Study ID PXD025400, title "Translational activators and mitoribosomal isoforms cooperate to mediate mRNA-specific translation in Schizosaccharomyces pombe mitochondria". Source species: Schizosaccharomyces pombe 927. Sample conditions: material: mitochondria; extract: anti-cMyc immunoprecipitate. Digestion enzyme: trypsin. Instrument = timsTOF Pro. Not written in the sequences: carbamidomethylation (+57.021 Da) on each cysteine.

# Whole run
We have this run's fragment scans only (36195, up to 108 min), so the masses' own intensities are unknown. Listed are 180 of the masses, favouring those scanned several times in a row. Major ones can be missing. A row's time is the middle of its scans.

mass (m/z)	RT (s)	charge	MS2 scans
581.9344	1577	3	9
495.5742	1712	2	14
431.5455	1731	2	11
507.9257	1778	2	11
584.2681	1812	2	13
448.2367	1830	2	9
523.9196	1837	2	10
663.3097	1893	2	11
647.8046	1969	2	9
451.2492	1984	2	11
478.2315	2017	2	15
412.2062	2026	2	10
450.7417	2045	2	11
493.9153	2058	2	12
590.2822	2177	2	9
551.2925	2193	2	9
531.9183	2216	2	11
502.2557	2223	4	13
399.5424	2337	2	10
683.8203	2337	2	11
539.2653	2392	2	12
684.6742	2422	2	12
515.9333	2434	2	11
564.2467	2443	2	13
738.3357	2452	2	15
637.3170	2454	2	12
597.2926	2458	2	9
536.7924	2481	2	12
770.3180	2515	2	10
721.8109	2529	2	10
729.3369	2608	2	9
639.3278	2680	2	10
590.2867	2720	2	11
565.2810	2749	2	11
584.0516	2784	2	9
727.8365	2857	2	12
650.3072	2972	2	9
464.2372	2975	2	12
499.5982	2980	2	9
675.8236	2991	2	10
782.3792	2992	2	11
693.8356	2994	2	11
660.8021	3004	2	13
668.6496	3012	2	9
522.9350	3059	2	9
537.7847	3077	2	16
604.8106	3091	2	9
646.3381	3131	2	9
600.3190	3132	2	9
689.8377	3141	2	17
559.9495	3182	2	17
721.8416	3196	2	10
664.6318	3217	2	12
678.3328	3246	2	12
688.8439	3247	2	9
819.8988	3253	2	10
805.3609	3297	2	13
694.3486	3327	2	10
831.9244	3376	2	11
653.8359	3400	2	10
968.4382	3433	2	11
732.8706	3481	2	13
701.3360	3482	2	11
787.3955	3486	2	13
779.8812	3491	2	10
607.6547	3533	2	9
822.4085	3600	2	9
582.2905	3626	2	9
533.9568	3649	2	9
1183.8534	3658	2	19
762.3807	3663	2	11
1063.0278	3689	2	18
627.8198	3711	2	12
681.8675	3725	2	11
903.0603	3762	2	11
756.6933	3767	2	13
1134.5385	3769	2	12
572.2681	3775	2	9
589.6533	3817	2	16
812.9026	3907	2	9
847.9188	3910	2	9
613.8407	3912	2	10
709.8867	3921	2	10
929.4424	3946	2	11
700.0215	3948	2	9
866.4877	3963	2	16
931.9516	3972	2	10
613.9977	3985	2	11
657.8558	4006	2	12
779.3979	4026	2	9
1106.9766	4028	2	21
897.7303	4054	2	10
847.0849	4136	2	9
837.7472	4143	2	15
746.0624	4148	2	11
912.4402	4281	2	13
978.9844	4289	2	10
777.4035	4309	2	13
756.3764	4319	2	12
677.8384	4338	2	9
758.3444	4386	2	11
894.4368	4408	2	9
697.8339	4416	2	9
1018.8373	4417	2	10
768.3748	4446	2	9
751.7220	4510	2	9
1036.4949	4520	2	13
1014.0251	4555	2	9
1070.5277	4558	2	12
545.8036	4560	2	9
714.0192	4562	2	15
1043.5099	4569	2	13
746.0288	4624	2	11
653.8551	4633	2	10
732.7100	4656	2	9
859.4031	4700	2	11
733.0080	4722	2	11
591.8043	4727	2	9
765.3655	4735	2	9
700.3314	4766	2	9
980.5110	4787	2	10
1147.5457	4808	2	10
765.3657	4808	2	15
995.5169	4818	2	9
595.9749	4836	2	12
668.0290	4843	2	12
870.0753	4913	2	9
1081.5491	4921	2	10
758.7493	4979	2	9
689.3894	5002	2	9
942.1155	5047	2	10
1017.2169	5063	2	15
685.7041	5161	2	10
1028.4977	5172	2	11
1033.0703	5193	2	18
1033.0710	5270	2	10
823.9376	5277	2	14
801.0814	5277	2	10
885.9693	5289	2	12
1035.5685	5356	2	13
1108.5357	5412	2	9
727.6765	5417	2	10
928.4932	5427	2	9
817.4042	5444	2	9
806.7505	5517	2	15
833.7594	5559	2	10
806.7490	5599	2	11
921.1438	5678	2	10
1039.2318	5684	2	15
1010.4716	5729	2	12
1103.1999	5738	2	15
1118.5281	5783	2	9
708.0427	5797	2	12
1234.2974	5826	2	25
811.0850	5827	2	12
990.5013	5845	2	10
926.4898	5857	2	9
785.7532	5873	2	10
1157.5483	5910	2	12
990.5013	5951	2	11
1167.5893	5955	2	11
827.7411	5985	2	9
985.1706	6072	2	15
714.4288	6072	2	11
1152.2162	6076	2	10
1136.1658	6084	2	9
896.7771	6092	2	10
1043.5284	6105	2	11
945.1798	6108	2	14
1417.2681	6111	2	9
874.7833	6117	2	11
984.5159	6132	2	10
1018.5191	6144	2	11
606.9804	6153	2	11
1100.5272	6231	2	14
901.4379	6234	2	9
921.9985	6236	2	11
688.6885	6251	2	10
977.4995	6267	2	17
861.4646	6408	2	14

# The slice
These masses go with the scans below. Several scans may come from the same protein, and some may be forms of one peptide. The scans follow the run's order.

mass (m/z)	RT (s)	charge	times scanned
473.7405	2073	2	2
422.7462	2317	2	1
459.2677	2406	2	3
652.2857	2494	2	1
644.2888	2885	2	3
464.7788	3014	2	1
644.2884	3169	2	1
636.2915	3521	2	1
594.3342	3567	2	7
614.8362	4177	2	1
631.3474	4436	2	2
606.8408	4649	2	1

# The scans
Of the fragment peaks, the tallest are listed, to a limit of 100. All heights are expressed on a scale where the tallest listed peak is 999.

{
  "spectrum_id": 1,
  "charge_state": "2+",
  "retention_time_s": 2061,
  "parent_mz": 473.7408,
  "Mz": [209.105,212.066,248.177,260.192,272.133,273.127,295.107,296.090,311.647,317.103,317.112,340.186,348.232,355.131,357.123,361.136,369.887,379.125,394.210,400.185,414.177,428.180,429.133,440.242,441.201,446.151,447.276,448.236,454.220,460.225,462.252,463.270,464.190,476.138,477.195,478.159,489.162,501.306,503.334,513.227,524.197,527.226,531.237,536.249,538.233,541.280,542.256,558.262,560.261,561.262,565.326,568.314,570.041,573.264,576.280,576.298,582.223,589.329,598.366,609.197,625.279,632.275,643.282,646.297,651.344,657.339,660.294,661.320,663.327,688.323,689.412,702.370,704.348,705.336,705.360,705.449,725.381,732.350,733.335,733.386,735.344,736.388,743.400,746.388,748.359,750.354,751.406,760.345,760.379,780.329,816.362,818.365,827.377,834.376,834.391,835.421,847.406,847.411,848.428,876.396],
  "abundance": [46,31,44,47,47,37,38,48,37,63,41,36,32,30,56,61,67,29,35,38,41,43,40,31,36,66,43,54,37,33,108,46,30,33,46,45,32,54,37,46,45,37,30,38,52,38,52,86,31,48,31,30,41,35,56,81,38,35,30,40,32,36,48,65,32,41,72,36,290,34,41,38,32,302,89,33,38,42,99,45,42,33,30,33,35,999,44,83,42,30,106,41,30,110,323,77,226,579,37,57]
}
Matched peaks: internal PSSQ 400.185; y3 448.236; y4 576.280; y5-NH3 646.297; y5 663.327; y6-H2O 732.350; y6-NH3 733.335; y6 750.354; y7 847.406
Candidate: VPSSQWSR (very strong)
From: Atypical kinase COQ8, mitochondrial (coq8, Q92338)

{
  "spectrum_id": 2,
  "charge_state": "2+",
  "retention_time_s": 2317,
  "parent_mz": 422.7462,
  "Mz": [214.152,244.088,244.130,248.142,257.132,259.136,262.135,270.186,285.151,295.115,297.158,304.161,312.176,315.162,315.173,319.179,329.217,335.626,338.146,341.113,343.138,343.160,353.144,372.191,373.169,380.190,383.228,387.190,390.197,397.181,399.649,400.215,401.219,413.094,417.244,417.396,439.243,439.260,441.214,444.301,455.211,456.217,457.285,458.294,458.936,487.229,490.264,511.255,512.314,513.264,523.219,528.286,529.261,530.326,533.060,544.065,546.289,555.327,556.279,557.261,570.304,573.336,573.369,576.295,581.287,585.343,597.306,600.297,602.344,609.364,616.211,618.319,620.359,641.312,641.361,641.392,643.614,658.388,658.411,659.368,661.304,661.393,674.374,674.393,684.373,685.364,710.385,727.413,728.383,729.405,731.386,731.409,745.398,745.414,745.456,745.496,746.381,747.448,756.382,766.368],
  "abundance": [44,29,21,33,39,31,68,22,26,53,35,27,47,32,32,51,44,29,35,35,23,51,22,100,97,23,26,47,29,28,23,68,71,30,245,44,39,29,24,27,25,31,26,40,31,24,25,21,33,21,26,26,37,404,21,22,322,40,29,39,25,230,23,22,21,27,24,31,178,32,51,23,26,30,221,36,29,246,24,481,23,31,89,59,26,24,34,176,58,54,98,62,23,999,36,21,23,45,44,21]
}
Matched peaks: b3-H2O 297.158; y2 304.161; b3 315.162; y3-NH3 400.215; y3 417.244; y4-H2O 512.314; y4 530.326; y5-NH3 641.361; y5 658.388; y6-H2O 727.413; y6-NH3 728.383; y6 745.414
Candidate: VSQILER (very strong)
From: Atypical kinase COQ8, mitochondrial (coq8, Q92338)

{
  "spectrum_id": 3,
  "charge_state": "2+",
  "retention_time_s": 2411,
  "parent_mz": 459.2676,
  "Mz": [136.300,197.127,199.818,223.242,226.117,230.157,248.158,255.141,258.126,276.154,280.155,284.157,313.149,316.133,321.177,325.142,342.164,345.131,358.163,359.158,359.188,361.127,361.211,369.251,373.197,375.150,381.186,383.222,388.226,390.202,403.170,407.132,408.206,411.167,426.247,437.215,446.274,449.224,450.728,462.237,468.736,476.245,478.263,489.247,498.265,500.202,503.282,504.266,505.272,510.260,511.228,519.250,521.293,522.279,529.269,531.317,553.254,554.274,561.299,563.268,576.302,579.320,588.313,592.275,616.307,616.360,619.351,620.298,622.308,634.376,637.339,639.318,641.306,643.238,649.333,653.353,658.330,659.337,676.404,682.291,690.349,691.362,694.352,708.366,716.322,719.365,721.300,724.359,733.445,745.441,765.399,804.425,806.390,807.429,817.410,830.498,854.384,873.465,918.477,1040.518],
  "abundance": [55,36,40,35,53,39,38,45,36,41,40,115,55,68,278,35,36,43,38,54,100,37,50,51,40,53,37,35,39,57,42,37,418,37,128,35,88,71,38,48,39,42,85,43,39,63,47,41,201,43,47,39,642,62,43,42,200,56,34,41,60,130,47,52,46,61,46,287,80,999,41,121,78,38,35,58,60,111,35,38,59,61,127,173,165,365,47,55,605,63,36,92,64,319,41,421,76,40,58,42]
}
Matched peaks: b3 284.157; y3 321.177; y4-H2O 390.202; y4 408.206; y5-H2O 503.282; y5-NH3 504.266; y5 521.293; y6-H2O 616.360; y6 634.376; y7 733.445; y8 830.498
Candidate: SPVILSSSK (very strong)
From: Atypical kinase COQ8, mitochondrial (coq8, Q92338)

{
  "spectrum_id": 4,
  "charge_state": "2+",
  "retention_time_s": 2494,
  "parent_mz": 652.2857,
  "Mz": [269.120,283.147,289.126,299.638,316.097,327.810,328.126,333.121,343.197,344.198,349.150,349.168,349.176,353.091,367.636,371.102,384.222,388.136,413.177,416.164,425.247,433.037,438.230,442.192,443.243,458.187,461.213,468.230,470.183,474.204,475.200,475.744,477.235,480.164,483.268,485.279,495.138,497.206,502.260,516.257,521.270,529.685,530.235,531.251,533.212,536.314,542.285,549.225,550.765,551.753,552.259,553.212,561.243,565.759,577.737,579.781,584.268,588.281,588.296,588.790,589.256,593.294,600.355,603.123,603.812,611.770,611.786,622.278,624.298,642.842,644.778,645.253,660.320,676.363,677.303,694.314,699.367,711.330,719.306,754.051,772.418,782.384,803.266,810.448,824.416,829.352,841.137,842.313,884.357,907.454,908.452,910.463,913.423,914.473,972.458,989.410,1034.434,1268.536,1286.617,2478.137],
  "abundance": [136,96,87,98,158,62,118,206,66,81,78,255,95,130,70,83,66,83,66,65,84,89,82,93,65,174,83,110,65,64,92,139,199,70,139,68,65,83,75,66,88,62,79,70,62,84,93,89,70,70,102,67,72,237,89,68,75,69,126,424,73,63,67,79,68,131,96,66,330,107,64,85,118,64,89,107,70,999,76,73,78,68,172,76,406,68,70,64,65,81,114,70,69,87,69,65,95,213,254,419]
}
Matched peaks: b3-NH3 316.097; b3 333.121; y3 349.168; y4 477.235; b4 480.164; y5 624.298; y6-NH3 694.314; y6 711.330; y7 824.416; y8-CH4SO 907.454
Candidate: M(ox)GQM(ox)LSFQDSK (very strong)
From: Atypical kinase COQ8, mitochondrial (coq8, Q92338)

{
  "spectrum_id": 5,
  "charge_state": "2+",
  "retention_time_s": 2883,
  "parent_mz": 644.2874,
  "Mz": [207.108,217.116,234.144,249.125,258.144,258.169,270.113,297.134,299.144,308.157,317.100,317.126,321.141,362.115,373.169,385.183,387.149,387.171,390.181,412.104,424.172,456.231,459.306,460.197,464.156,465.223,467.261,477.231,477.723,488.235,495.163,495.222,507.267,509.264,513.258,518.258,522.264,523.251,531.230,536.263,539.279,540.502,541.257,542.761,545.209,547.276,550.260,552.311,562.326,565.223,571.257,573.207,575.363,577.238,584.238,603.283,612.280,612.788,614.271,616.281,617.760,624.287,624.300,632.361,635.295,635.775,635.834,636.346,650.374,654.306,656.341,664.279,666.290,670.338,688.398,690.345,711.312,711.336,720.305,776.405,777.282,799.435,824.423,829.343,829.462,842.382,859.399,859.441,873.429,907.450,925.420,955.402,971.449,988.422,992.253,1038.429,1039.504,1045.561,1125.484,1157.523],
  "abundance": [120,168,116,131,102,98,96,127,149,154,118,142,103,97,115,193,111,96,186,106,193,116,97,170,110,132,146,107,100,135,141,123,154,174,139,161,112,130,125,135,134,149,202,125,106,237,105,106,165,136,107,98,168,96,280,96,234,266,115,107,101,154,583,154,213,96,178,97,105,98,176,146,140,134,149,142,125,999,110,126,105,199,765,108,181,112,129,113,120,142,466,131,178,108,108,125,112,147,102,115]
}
Against scan 4, this peptide measures about 16.00 Da lighter. Shared peaks include scan 4's y4, y5, y6 and y7. Moved by the same mass: scan 4's b3 to 317.126, b4 to 464.156.
Matched peaks: y2-NH3 217.116; y2 234.144; b3 317.126; y4-NH3 460.197; b4 464.156; y4 477.231; y8-NH3^2+ 477.723; y9-CH4SO^2+ 518.258; y9-H2O^2+ 541.257; y9^2+ 550.260; b5 577.238; y5 624.300; precursor-H2O^2+ 635.295; precursor-NH3^2+ 635.775; b6 664.279; y6 711.336; y7 824.423; y8-CH4SO 907.450; y8 971.449
Candidate: MGQM(ox)LSFQDSK (very strong)
From: Atypical kinase COQ8, mitochondrial (coq8, Q92338)

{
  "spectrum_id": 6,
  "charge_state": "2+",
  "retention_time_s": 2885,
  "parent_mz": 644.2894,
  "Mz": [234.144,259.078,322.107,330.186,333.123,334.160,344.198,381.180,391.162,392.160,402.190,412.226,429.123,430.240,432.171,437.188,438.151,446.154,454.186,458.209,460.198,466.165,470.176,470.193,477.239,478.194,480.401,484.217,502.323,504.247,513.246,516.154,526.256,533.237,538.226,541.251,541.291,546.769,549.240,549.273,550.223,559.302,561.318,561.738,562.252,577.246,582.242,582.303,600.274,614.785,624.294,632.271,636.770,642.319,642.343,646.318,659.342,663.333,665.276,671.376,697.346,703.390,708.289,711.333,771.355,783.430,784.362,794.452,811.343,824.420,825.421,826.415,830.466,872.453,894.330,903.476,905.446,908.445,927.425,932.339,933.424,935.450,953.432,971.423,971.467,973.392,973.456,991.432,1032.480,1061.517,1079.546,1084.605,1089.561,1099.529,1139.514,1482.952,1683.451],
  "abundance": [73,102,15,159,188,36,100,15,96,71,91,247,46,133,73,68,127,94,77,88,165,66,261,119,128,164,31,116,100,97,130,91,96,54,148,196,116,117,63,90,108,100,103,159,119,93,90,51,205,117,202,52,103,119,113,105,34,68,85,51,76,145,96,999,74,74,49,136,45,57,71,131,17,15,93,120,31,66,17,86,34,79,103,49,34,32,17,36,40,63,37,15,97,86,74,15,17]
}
The same precursor as scan 5 and at about the same time. A modification may sit on another residue here, which would move the fragments between the two sites. Shared peaks include scan 5's b5, y2, y4, y5, y6 and y7.
Matched peaks: y2 234.144; b3 333.123; internal FQD 391.162; b4-H2O 446.154; y4-NH3 460.198; y4 477.239; internal SFQD 478.194; b5-CH4SO 513.246; y10-NH3^2+ 562.252; b5 577.246; y5 624.294; y6 711.333; b7 811.343; y7 824.420
Candidate: M(ox)GQMLSFQDSK (weak); else MGQM(ox)LSFQDSK (weak)
From: Atypical kinase COQ8, mitochondrial (coq8, Q92338)

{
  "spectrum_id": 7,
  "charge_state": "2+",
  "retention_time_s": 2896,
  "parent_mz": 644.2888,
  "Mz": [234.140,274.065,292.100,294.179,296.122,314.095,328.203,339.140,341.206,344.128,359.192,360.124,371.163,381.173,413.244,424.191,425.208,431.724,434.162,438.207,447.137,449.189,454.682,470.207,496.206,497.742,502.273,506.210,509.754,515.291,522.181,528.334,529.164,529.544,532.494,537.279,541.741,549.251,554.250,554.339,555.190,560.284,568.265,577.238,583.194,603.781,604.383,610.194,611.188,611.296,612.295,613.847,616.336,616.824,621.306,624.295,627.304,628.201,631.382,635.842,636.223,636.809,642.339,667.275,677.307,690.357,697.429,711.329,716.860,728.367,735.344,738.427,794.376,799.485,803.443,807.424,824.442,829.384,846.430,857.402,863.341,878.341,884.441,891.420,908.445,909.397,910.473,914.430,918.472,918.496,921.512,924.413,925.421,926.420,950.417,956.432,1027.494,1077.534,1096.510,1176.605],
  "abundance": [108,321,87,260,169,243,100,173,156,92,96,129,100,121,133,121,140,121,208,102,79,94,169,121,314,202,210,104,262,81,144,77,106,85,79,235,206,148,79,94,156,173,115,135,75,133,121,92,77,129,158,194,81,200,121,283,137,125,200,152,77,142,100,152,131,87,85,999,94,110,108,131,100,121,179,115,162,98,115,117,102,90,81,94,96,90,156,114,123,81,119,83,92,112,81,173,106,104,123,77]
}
Matched peaks: b4-NH3 447.137; y9-NH3^2+ 541.741; a5 549.251; b5 577.238; y5 624.295; y6 711.329
Candidate: MGQM(ox)LSFQDSK (weak); else M(ox)GQMLSFQDSK (very weak)
From: Atypical kinase COQ8, mitochondrial (coq8, Q92338), if the peptide is right

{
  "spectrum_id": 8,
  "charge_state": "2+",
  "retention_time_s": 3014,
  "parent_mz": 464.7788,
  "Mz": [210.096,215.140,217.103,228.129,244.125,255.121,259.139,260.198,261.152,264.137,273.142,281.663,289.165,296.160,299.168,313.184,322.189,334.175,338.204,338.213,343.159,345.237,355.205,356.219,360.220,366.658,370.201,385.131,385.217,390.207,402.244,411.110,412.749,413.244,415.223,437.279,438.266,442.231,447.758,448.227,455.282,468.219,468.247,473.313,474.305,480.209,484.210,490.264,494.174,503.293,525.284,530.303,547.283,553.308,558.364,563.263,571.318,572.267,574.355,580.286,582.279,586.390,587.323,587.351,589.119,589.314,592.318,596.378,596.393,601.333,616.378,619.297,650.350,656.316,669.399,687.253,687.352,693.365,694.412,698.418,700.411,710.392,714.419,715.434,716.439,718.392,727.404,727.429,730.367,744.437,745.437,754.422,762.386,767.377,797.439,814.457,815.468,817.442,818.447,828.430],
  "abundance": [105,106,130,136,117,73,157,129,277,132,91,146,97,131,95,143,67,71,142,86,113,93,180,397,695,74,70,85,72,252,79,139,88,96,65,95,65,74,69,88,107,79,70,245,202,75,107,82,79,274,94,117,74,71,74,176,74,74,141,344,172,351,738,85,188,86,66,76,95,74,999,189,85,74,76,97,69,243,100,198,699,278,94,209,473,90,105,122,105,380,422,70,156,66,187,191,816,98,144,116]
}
Matched peaks: y2-NH3 259.139; b3-NH3 296.160; b3 313.184; y3 390.207; y4 503.293; y5 616.378; y6-NH3 727.404; y6 744.437; y7 815.468
Candidate: LAQLLNTR (moderate)
Likely interfering peptide: INIGQLNR (2+), giving y3 402.244; y4 530.303; y5 587.323; y6 700.411

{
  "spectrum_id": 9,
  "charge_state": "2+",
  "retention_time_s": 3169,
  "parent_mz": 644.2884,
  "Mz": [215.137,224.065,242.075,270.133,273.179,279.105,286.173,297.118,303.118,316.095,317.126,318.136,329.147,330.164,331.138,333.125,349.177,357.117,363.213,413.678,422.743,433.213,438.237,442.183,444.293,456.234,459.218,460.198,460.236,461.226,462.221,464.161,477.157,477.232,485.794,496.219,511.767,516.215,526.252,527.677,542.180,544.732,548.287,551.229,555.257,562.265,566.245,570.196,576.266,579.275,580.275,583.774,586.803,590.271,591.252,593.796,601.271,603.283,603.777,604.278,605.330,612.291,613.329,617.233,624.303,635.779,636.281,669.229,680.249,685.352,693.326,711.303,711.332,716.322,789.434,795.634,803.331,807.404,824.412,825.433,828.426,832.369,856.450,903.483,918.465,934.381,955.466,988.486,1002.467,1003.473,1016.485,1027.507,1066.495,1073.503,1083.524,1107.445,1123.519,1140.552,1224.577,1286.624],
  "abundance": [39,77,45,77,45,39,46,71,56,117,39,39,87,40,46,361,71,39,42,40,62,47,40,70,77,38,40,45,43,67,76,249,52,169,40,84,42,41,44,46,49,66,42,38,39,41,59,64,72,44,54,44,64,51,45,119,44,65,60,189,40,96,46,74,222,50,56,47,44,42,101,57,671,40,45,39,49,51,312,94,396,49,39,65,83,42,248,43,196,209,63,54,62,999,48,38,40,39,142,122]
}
Same precursor as scan 5, but 5 min later. A modification may sit on another residue here, which would move the fragments between the two sites. The peaks in common include scan 5's b4, y4, y5, y6 and y7.
Matched peaks: b3-NH3 316.095; b3 333.125; y3 349.177; y4-H2O 459.218; y4-NH3 460.198; b4 464.161; y4 477.232; y10-NH3^2+ 562.265; precursor-CH4SO^2+ 612.291; y5 624.303; precursor-NH3^2+ 635.779; precursor-NH3^2+ iso1 636.281; y6-H2O 693.326; y6 711.332; y7-NH3 807.404; y7 824.412; y8 955.466; y9-NH3 1066.495; y9 1083.524; y10-NH3 1123.519; y10 1140.552
Candidate: M(ox)GQMLSFQDSK (very strong)
From: Atypical kinase COQ8, mitochondrial (coq8, Q92338)

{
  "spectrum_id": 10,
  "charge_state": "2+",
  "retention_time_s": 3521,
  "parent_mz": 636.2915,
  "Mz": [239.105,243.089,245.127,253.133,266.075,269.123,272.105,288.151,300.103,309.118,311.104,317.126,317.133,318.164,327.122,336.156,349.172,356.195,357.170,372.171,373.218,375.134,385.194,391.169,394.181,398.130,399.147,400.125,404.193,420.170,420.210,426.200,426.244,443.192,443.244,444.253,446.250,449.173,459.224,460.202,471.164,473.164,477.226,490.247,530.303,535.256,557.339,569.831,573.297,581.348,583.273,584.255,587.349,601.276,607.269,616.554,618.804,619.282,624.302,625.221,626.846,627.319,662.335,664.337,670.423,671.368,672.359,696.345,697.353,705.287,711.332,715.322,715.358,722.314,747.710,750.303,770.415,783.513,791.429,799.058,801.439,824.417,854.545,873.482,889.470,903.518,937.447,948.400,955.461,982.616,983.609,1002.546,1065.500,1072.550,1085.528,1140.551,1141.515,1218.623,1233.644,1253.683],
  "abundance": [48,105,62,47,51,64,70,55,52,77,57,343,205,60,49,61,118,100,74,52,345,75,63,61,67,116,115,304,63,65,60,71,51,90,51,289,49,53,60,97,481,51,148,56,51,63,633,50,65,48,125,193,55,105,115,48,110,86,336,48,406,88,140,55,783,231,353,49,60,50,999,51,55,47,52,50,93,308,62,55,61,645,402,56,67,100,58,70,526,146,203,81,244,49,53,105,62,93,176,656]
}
Relative to scan 5, this peptide measures about 15.99 Da lighter. Shared peaks include scan 5's b3, y4, y5, y6 and y7. Moved by the same mass: that scan's y8 to 955.461.
Matched peaks: b3-NH3 300.103; b3 317.126; y3 349.172; y7-NH3^2+ 404.193; y4-H2O 459.224; y4-NH3 460.202; y4 477.226; y5-NH3 607.269; y5 624.302; y6 711.332; y7 824.417; y8-H2O 937.447; y8 955.461; y9-H2O 1065.500; y10 1140.551
Candidate: MGQMLSFQDSK (very strong)
From: Atypical kinase COQ8, mitochondrial (coq8, Q92338)
Likely interfering peptide: QCQALILAPTR (2+), giving y3 373.218; y5 557.339; b5 601.276; y6 670.423; y7 783.513; y8 854.545

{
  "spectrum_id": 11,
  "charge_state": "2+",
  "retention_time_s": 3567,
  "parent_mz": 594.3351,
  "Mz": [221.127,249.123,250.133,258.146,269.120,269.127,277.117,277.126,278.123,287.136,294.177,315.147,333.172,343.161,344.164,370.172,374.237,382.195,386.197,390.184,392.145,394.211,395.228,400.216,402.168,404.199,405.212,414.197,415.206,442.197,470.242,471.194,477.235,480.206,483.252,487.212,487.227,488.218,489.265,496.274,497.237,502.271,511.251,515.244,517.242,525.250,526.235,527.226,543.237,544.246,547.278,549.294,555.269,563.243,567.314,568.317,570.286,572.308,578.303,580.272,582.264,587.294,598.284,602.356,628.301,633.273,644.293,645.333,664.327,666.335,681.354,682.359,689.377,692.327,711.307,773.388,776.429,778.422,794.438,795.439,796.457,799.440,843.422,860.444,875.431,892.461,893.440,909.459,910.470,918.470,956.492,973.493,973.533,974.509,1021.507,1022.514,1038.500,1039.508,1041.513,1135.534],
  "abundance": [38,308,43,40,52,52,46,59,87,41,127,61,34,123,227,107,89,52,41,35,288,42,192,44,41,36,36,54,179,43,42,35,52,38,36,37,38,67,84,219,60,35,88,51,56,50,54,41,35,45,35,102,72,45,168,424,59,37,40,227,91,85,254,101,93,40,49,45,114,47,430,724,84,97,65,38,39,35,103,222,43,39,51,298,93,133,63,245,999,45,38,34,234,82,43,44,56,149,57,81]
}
Matched peaks: y2-NH3 258.146; y3 374.237; y4 489.265; b6-H2O 568.317; y5 602.356; y6 689.377; y8-NH3 843.422; y8 860.444; y9-NH3 956.492; y9 973.533
Candidate: TLLGNSLDVQK (strong)
From: Atypical kinase COQ8, mitochondrial (coq8, Q92338)
Likely interfering peptide: FEDINATTFK (2+), giving b2 277.117; b3 392.145; y3 395.228; y4 496.274; y5 567.314; y6 681.354; y7 794.438; y8 909.459; y9 1038.500

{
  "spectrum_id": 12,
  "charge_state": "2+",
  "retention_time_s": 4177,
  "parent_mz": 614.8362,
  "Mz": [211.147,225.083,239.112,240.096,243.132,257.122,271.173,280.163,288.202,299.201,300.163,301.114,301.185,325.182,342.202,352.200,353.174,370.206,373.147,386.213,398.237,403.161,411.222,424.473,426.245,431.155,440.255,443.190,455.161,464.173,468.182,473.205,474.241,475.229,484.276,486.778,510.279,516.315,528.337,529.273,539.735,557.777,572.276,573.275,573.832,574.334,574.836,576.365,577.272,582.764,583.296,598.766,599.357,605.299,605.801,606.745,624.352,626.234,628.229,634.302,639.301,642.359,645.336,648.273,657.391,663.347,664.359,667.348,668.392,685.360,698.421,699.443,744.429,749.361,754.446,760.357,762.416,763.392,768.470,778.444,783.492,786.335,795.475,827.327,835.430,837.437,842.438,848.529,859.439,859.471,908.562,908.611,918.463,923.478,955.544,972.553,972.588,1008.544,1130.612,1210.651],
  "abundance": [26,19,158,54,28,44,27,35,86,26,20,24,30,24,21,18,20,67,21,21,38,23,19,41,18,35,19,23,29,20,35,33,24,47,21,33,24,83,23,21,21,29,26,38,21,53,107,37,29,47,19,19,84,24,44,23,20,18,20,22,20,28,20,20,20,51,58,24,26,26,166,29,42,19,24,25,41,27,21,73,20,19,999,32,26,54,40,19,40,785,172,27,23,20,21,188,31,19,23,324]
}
Matched peaks: b2-H2O 239.112; b2-NH3 240.096; b2 257.122; y2-NH3 271.173; y2 288.202; internal LDL 342.202; b3-H2O 352.200; b3 370.206; y8^2+ 486.778; y4 516.315; internal PVM(ox)LD 572.276; y5-H2O 645.336; y5 663.347; internal PVM(ox)LDL 685.360; y6-CH4SO 698.421; y6 762.416; y7-NH3 842.438; y7 859.471; y8 972.553
Candidate: QQIPVM(ox)LDLR (very strong)
From: Atypical kinase COQ8, mitochondrial (coq8, Q92338)

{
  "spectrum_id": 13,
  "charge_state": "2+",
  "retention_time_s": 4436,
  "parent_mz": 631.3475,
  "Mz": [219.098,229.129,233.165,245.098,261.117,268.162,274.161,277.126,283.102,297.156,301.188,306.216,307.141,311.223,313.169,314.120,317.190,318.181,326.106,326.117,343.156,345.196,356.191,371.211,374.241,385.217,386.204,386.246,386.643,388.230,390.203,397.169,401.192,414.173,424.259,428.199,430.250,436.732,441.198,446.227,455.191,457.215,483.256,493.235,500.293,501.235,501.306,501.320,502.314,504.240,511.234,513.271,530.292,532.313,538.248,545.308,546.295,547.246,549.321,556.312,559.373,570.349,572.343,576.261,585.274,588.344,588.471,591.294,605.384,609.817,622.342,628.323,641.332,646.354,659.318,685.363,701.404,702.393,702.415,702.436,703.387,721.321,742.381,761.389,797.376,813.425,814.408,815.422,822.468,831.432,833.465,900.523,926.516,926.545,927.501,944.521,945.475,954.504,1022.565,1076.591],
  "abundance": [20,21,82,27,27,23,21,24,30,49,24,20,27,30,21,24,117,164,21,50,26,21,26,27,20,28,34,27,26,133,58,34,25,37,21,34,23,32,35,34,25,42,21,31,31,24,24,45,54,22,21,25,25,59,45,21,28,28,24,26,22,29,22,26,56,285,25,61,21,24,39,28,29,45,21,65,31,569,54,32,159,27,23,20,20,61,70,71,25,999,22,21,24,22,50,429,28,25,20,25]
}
Matched peaks: y2-NH3 229.129; y3 317.190; b3 318.181; y4-NH3 371.211; internal LFL 374.241; internal NSLA 386.204; y4 388.230; internal FLE 390.203; y5 501.320; y10^2+ 546.295; y6 588.344; precursor-H2O^2+ 622.342; y7-NH3 685.363; y7 702.393; b7 761.389; y8-H2O 813.425; y8-NH3 814.408; y8 831.432; y9-H2O 926.516; b9-H2O 927.501; y9 944.521
Candidate: GLFLENSLAAAR (very strong)
From: Atypical kinase COQ8, mitochondrial (coq8, Q92338)

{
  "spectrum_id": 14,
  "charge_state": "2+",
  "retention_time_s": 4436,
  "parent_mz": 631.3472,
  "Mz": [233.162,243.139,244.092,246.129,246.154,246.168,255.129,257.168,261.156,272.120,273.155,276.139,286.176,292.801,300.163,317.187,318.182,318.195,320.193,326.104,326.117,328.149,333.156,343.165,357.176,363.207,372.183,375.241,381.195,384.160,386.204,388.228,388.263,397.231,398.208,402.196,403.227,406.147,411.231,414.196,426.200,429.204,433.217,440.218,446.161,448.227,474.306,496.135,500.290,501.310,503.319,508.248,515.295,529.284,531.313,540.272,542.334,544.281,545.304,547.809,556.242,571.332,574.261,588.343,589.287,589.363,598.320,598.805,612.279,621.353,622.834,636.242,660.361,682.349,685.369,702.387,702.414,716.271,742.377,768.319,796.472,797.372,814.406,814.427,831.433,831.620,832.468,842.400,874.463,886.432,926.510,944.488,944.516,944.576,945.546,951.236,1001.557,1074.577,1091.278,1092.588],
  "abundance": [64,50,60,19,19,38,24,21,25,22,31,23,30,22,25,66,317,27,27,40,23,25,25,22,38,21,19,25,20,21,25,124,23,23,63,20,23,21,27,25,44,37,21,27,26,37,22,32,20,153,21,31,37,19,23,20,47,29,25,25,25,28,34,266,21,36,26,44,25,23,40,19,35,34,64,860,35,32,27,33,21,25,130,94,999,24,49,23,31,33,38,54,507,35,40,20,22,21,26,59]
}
The same precursor as scan 13 and at about the same time. Recurring here: scan 13's b3, y3, y4, y5, y6, y7, y8 and y9.
Matched peaks: internal EN 244.092; y2 246.154; y3-NH3 300.163; y3 317.187; b3 318.182; internal LEN 357.176; internal NSLA 386.204; y4 388.228; y5 501.310; y6 588.343; precursor-NH3^2+ 622.834; y7-NH3 685.369; y7 702.387; y8-NH3 814.406; y8 831.433; b8 874.463; y9-H2O 926.510; y9 944.516; y10-NH3 1074.577
Candidate: GLFLENSLAAAR (very strong)
From: Atypical kinase COQ8, mitochondrial (coq8, Q92338)

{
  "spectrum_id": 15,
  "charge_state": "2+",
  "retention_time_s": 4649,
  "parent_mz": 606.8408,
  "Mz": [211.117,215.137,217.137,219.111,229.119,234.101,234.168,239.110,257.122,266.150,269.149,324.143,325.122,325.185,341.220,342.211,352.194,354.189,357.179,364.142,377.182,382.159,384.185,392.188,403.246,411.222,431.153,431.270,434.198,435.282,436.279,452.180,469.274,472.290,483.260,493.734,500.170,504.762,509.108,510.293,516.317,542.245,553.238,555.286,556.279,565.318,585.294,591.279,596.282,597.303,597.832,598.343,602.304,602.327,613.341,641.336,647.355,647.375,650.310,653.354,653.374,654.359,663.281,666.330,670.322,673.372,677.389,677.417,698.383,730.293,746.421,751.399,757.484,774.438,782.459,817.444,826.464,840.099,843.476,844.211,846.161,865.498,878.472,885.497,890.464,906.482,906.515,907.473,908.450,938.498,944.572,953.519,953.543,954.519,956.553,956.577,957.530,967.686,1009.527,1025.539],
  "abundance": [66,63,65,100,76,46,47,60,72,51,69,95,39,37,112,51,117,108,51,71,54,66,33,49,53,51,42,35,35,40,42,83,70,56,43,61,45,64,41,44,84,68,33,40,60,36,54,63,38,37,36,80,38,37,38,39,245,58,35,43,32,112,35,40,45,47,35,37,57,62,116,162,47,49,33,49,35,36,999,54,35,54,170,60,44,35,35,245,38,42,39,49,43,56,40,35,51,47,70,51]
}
Relative to scan 12, the neutral mass is about 15.99 Da lighter. Shared peaks include scan 12's b2 and y4. Moved by the same mass: scan 12's y5 to 647.355, y6 to 746.421, y7 to 843.476, y8 to 956.553.
Matched peaks: b2-H2O 239.110; b2 257.122; a3 342.211; b3-H2O 352.194; y4 516.317; internal PVMLD 556.279; precursor-H2O^2+ 597.832; y5 647.355; y6 746.421; y7-NH3 826.464; y7 843.476; b8-H2O 907.473; b8-NH3 908.450; y8 956.553
Candidate: QQIPVMLDLR (very strong)
From: Atypical kinase COQ8, mitochondrial (coq8, Q92338)

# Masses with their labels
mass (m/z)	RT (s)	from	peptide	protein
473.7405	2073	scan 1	VPSSQWSR	coq8
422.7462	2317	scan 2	VSQILER	coq8
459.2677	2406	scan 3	SPVILSSSK	coq8
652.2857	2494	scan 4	M(ox)GQM(ox)LSFQDSK	coq8
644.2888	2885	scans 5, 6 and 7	MGQM(ox)LSFQDSK	coq8
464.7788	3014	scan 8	LAQLLNTR (uncertain)	-
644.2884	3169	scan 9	M(ox)GQMLSFQDSK	coq8
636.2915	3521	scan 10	MGQMLSFQDSK	coq8
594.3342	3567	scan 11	TLLGNSLDVQK	coq8
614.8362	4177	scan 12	QQIPVM(ox)LDLR	coq8
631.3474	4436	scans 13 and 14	GLFLENSLAAAR	coq8
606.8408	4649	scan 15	QQIPVMLDLR	coq8

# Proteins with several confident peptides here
- Scans 1, 2, 3, 4, 5, 6, 9, 10, 11, 12, 13, 14 and 15: 7 peptides of Atypical kinase COQ8, mitochondrial (coq8, Q92338). These scans cover residues 84-94, 170-186, 243-253, 259-265, 355-366 and 557-566 of its 610 residues. Scan 7 may belong here too.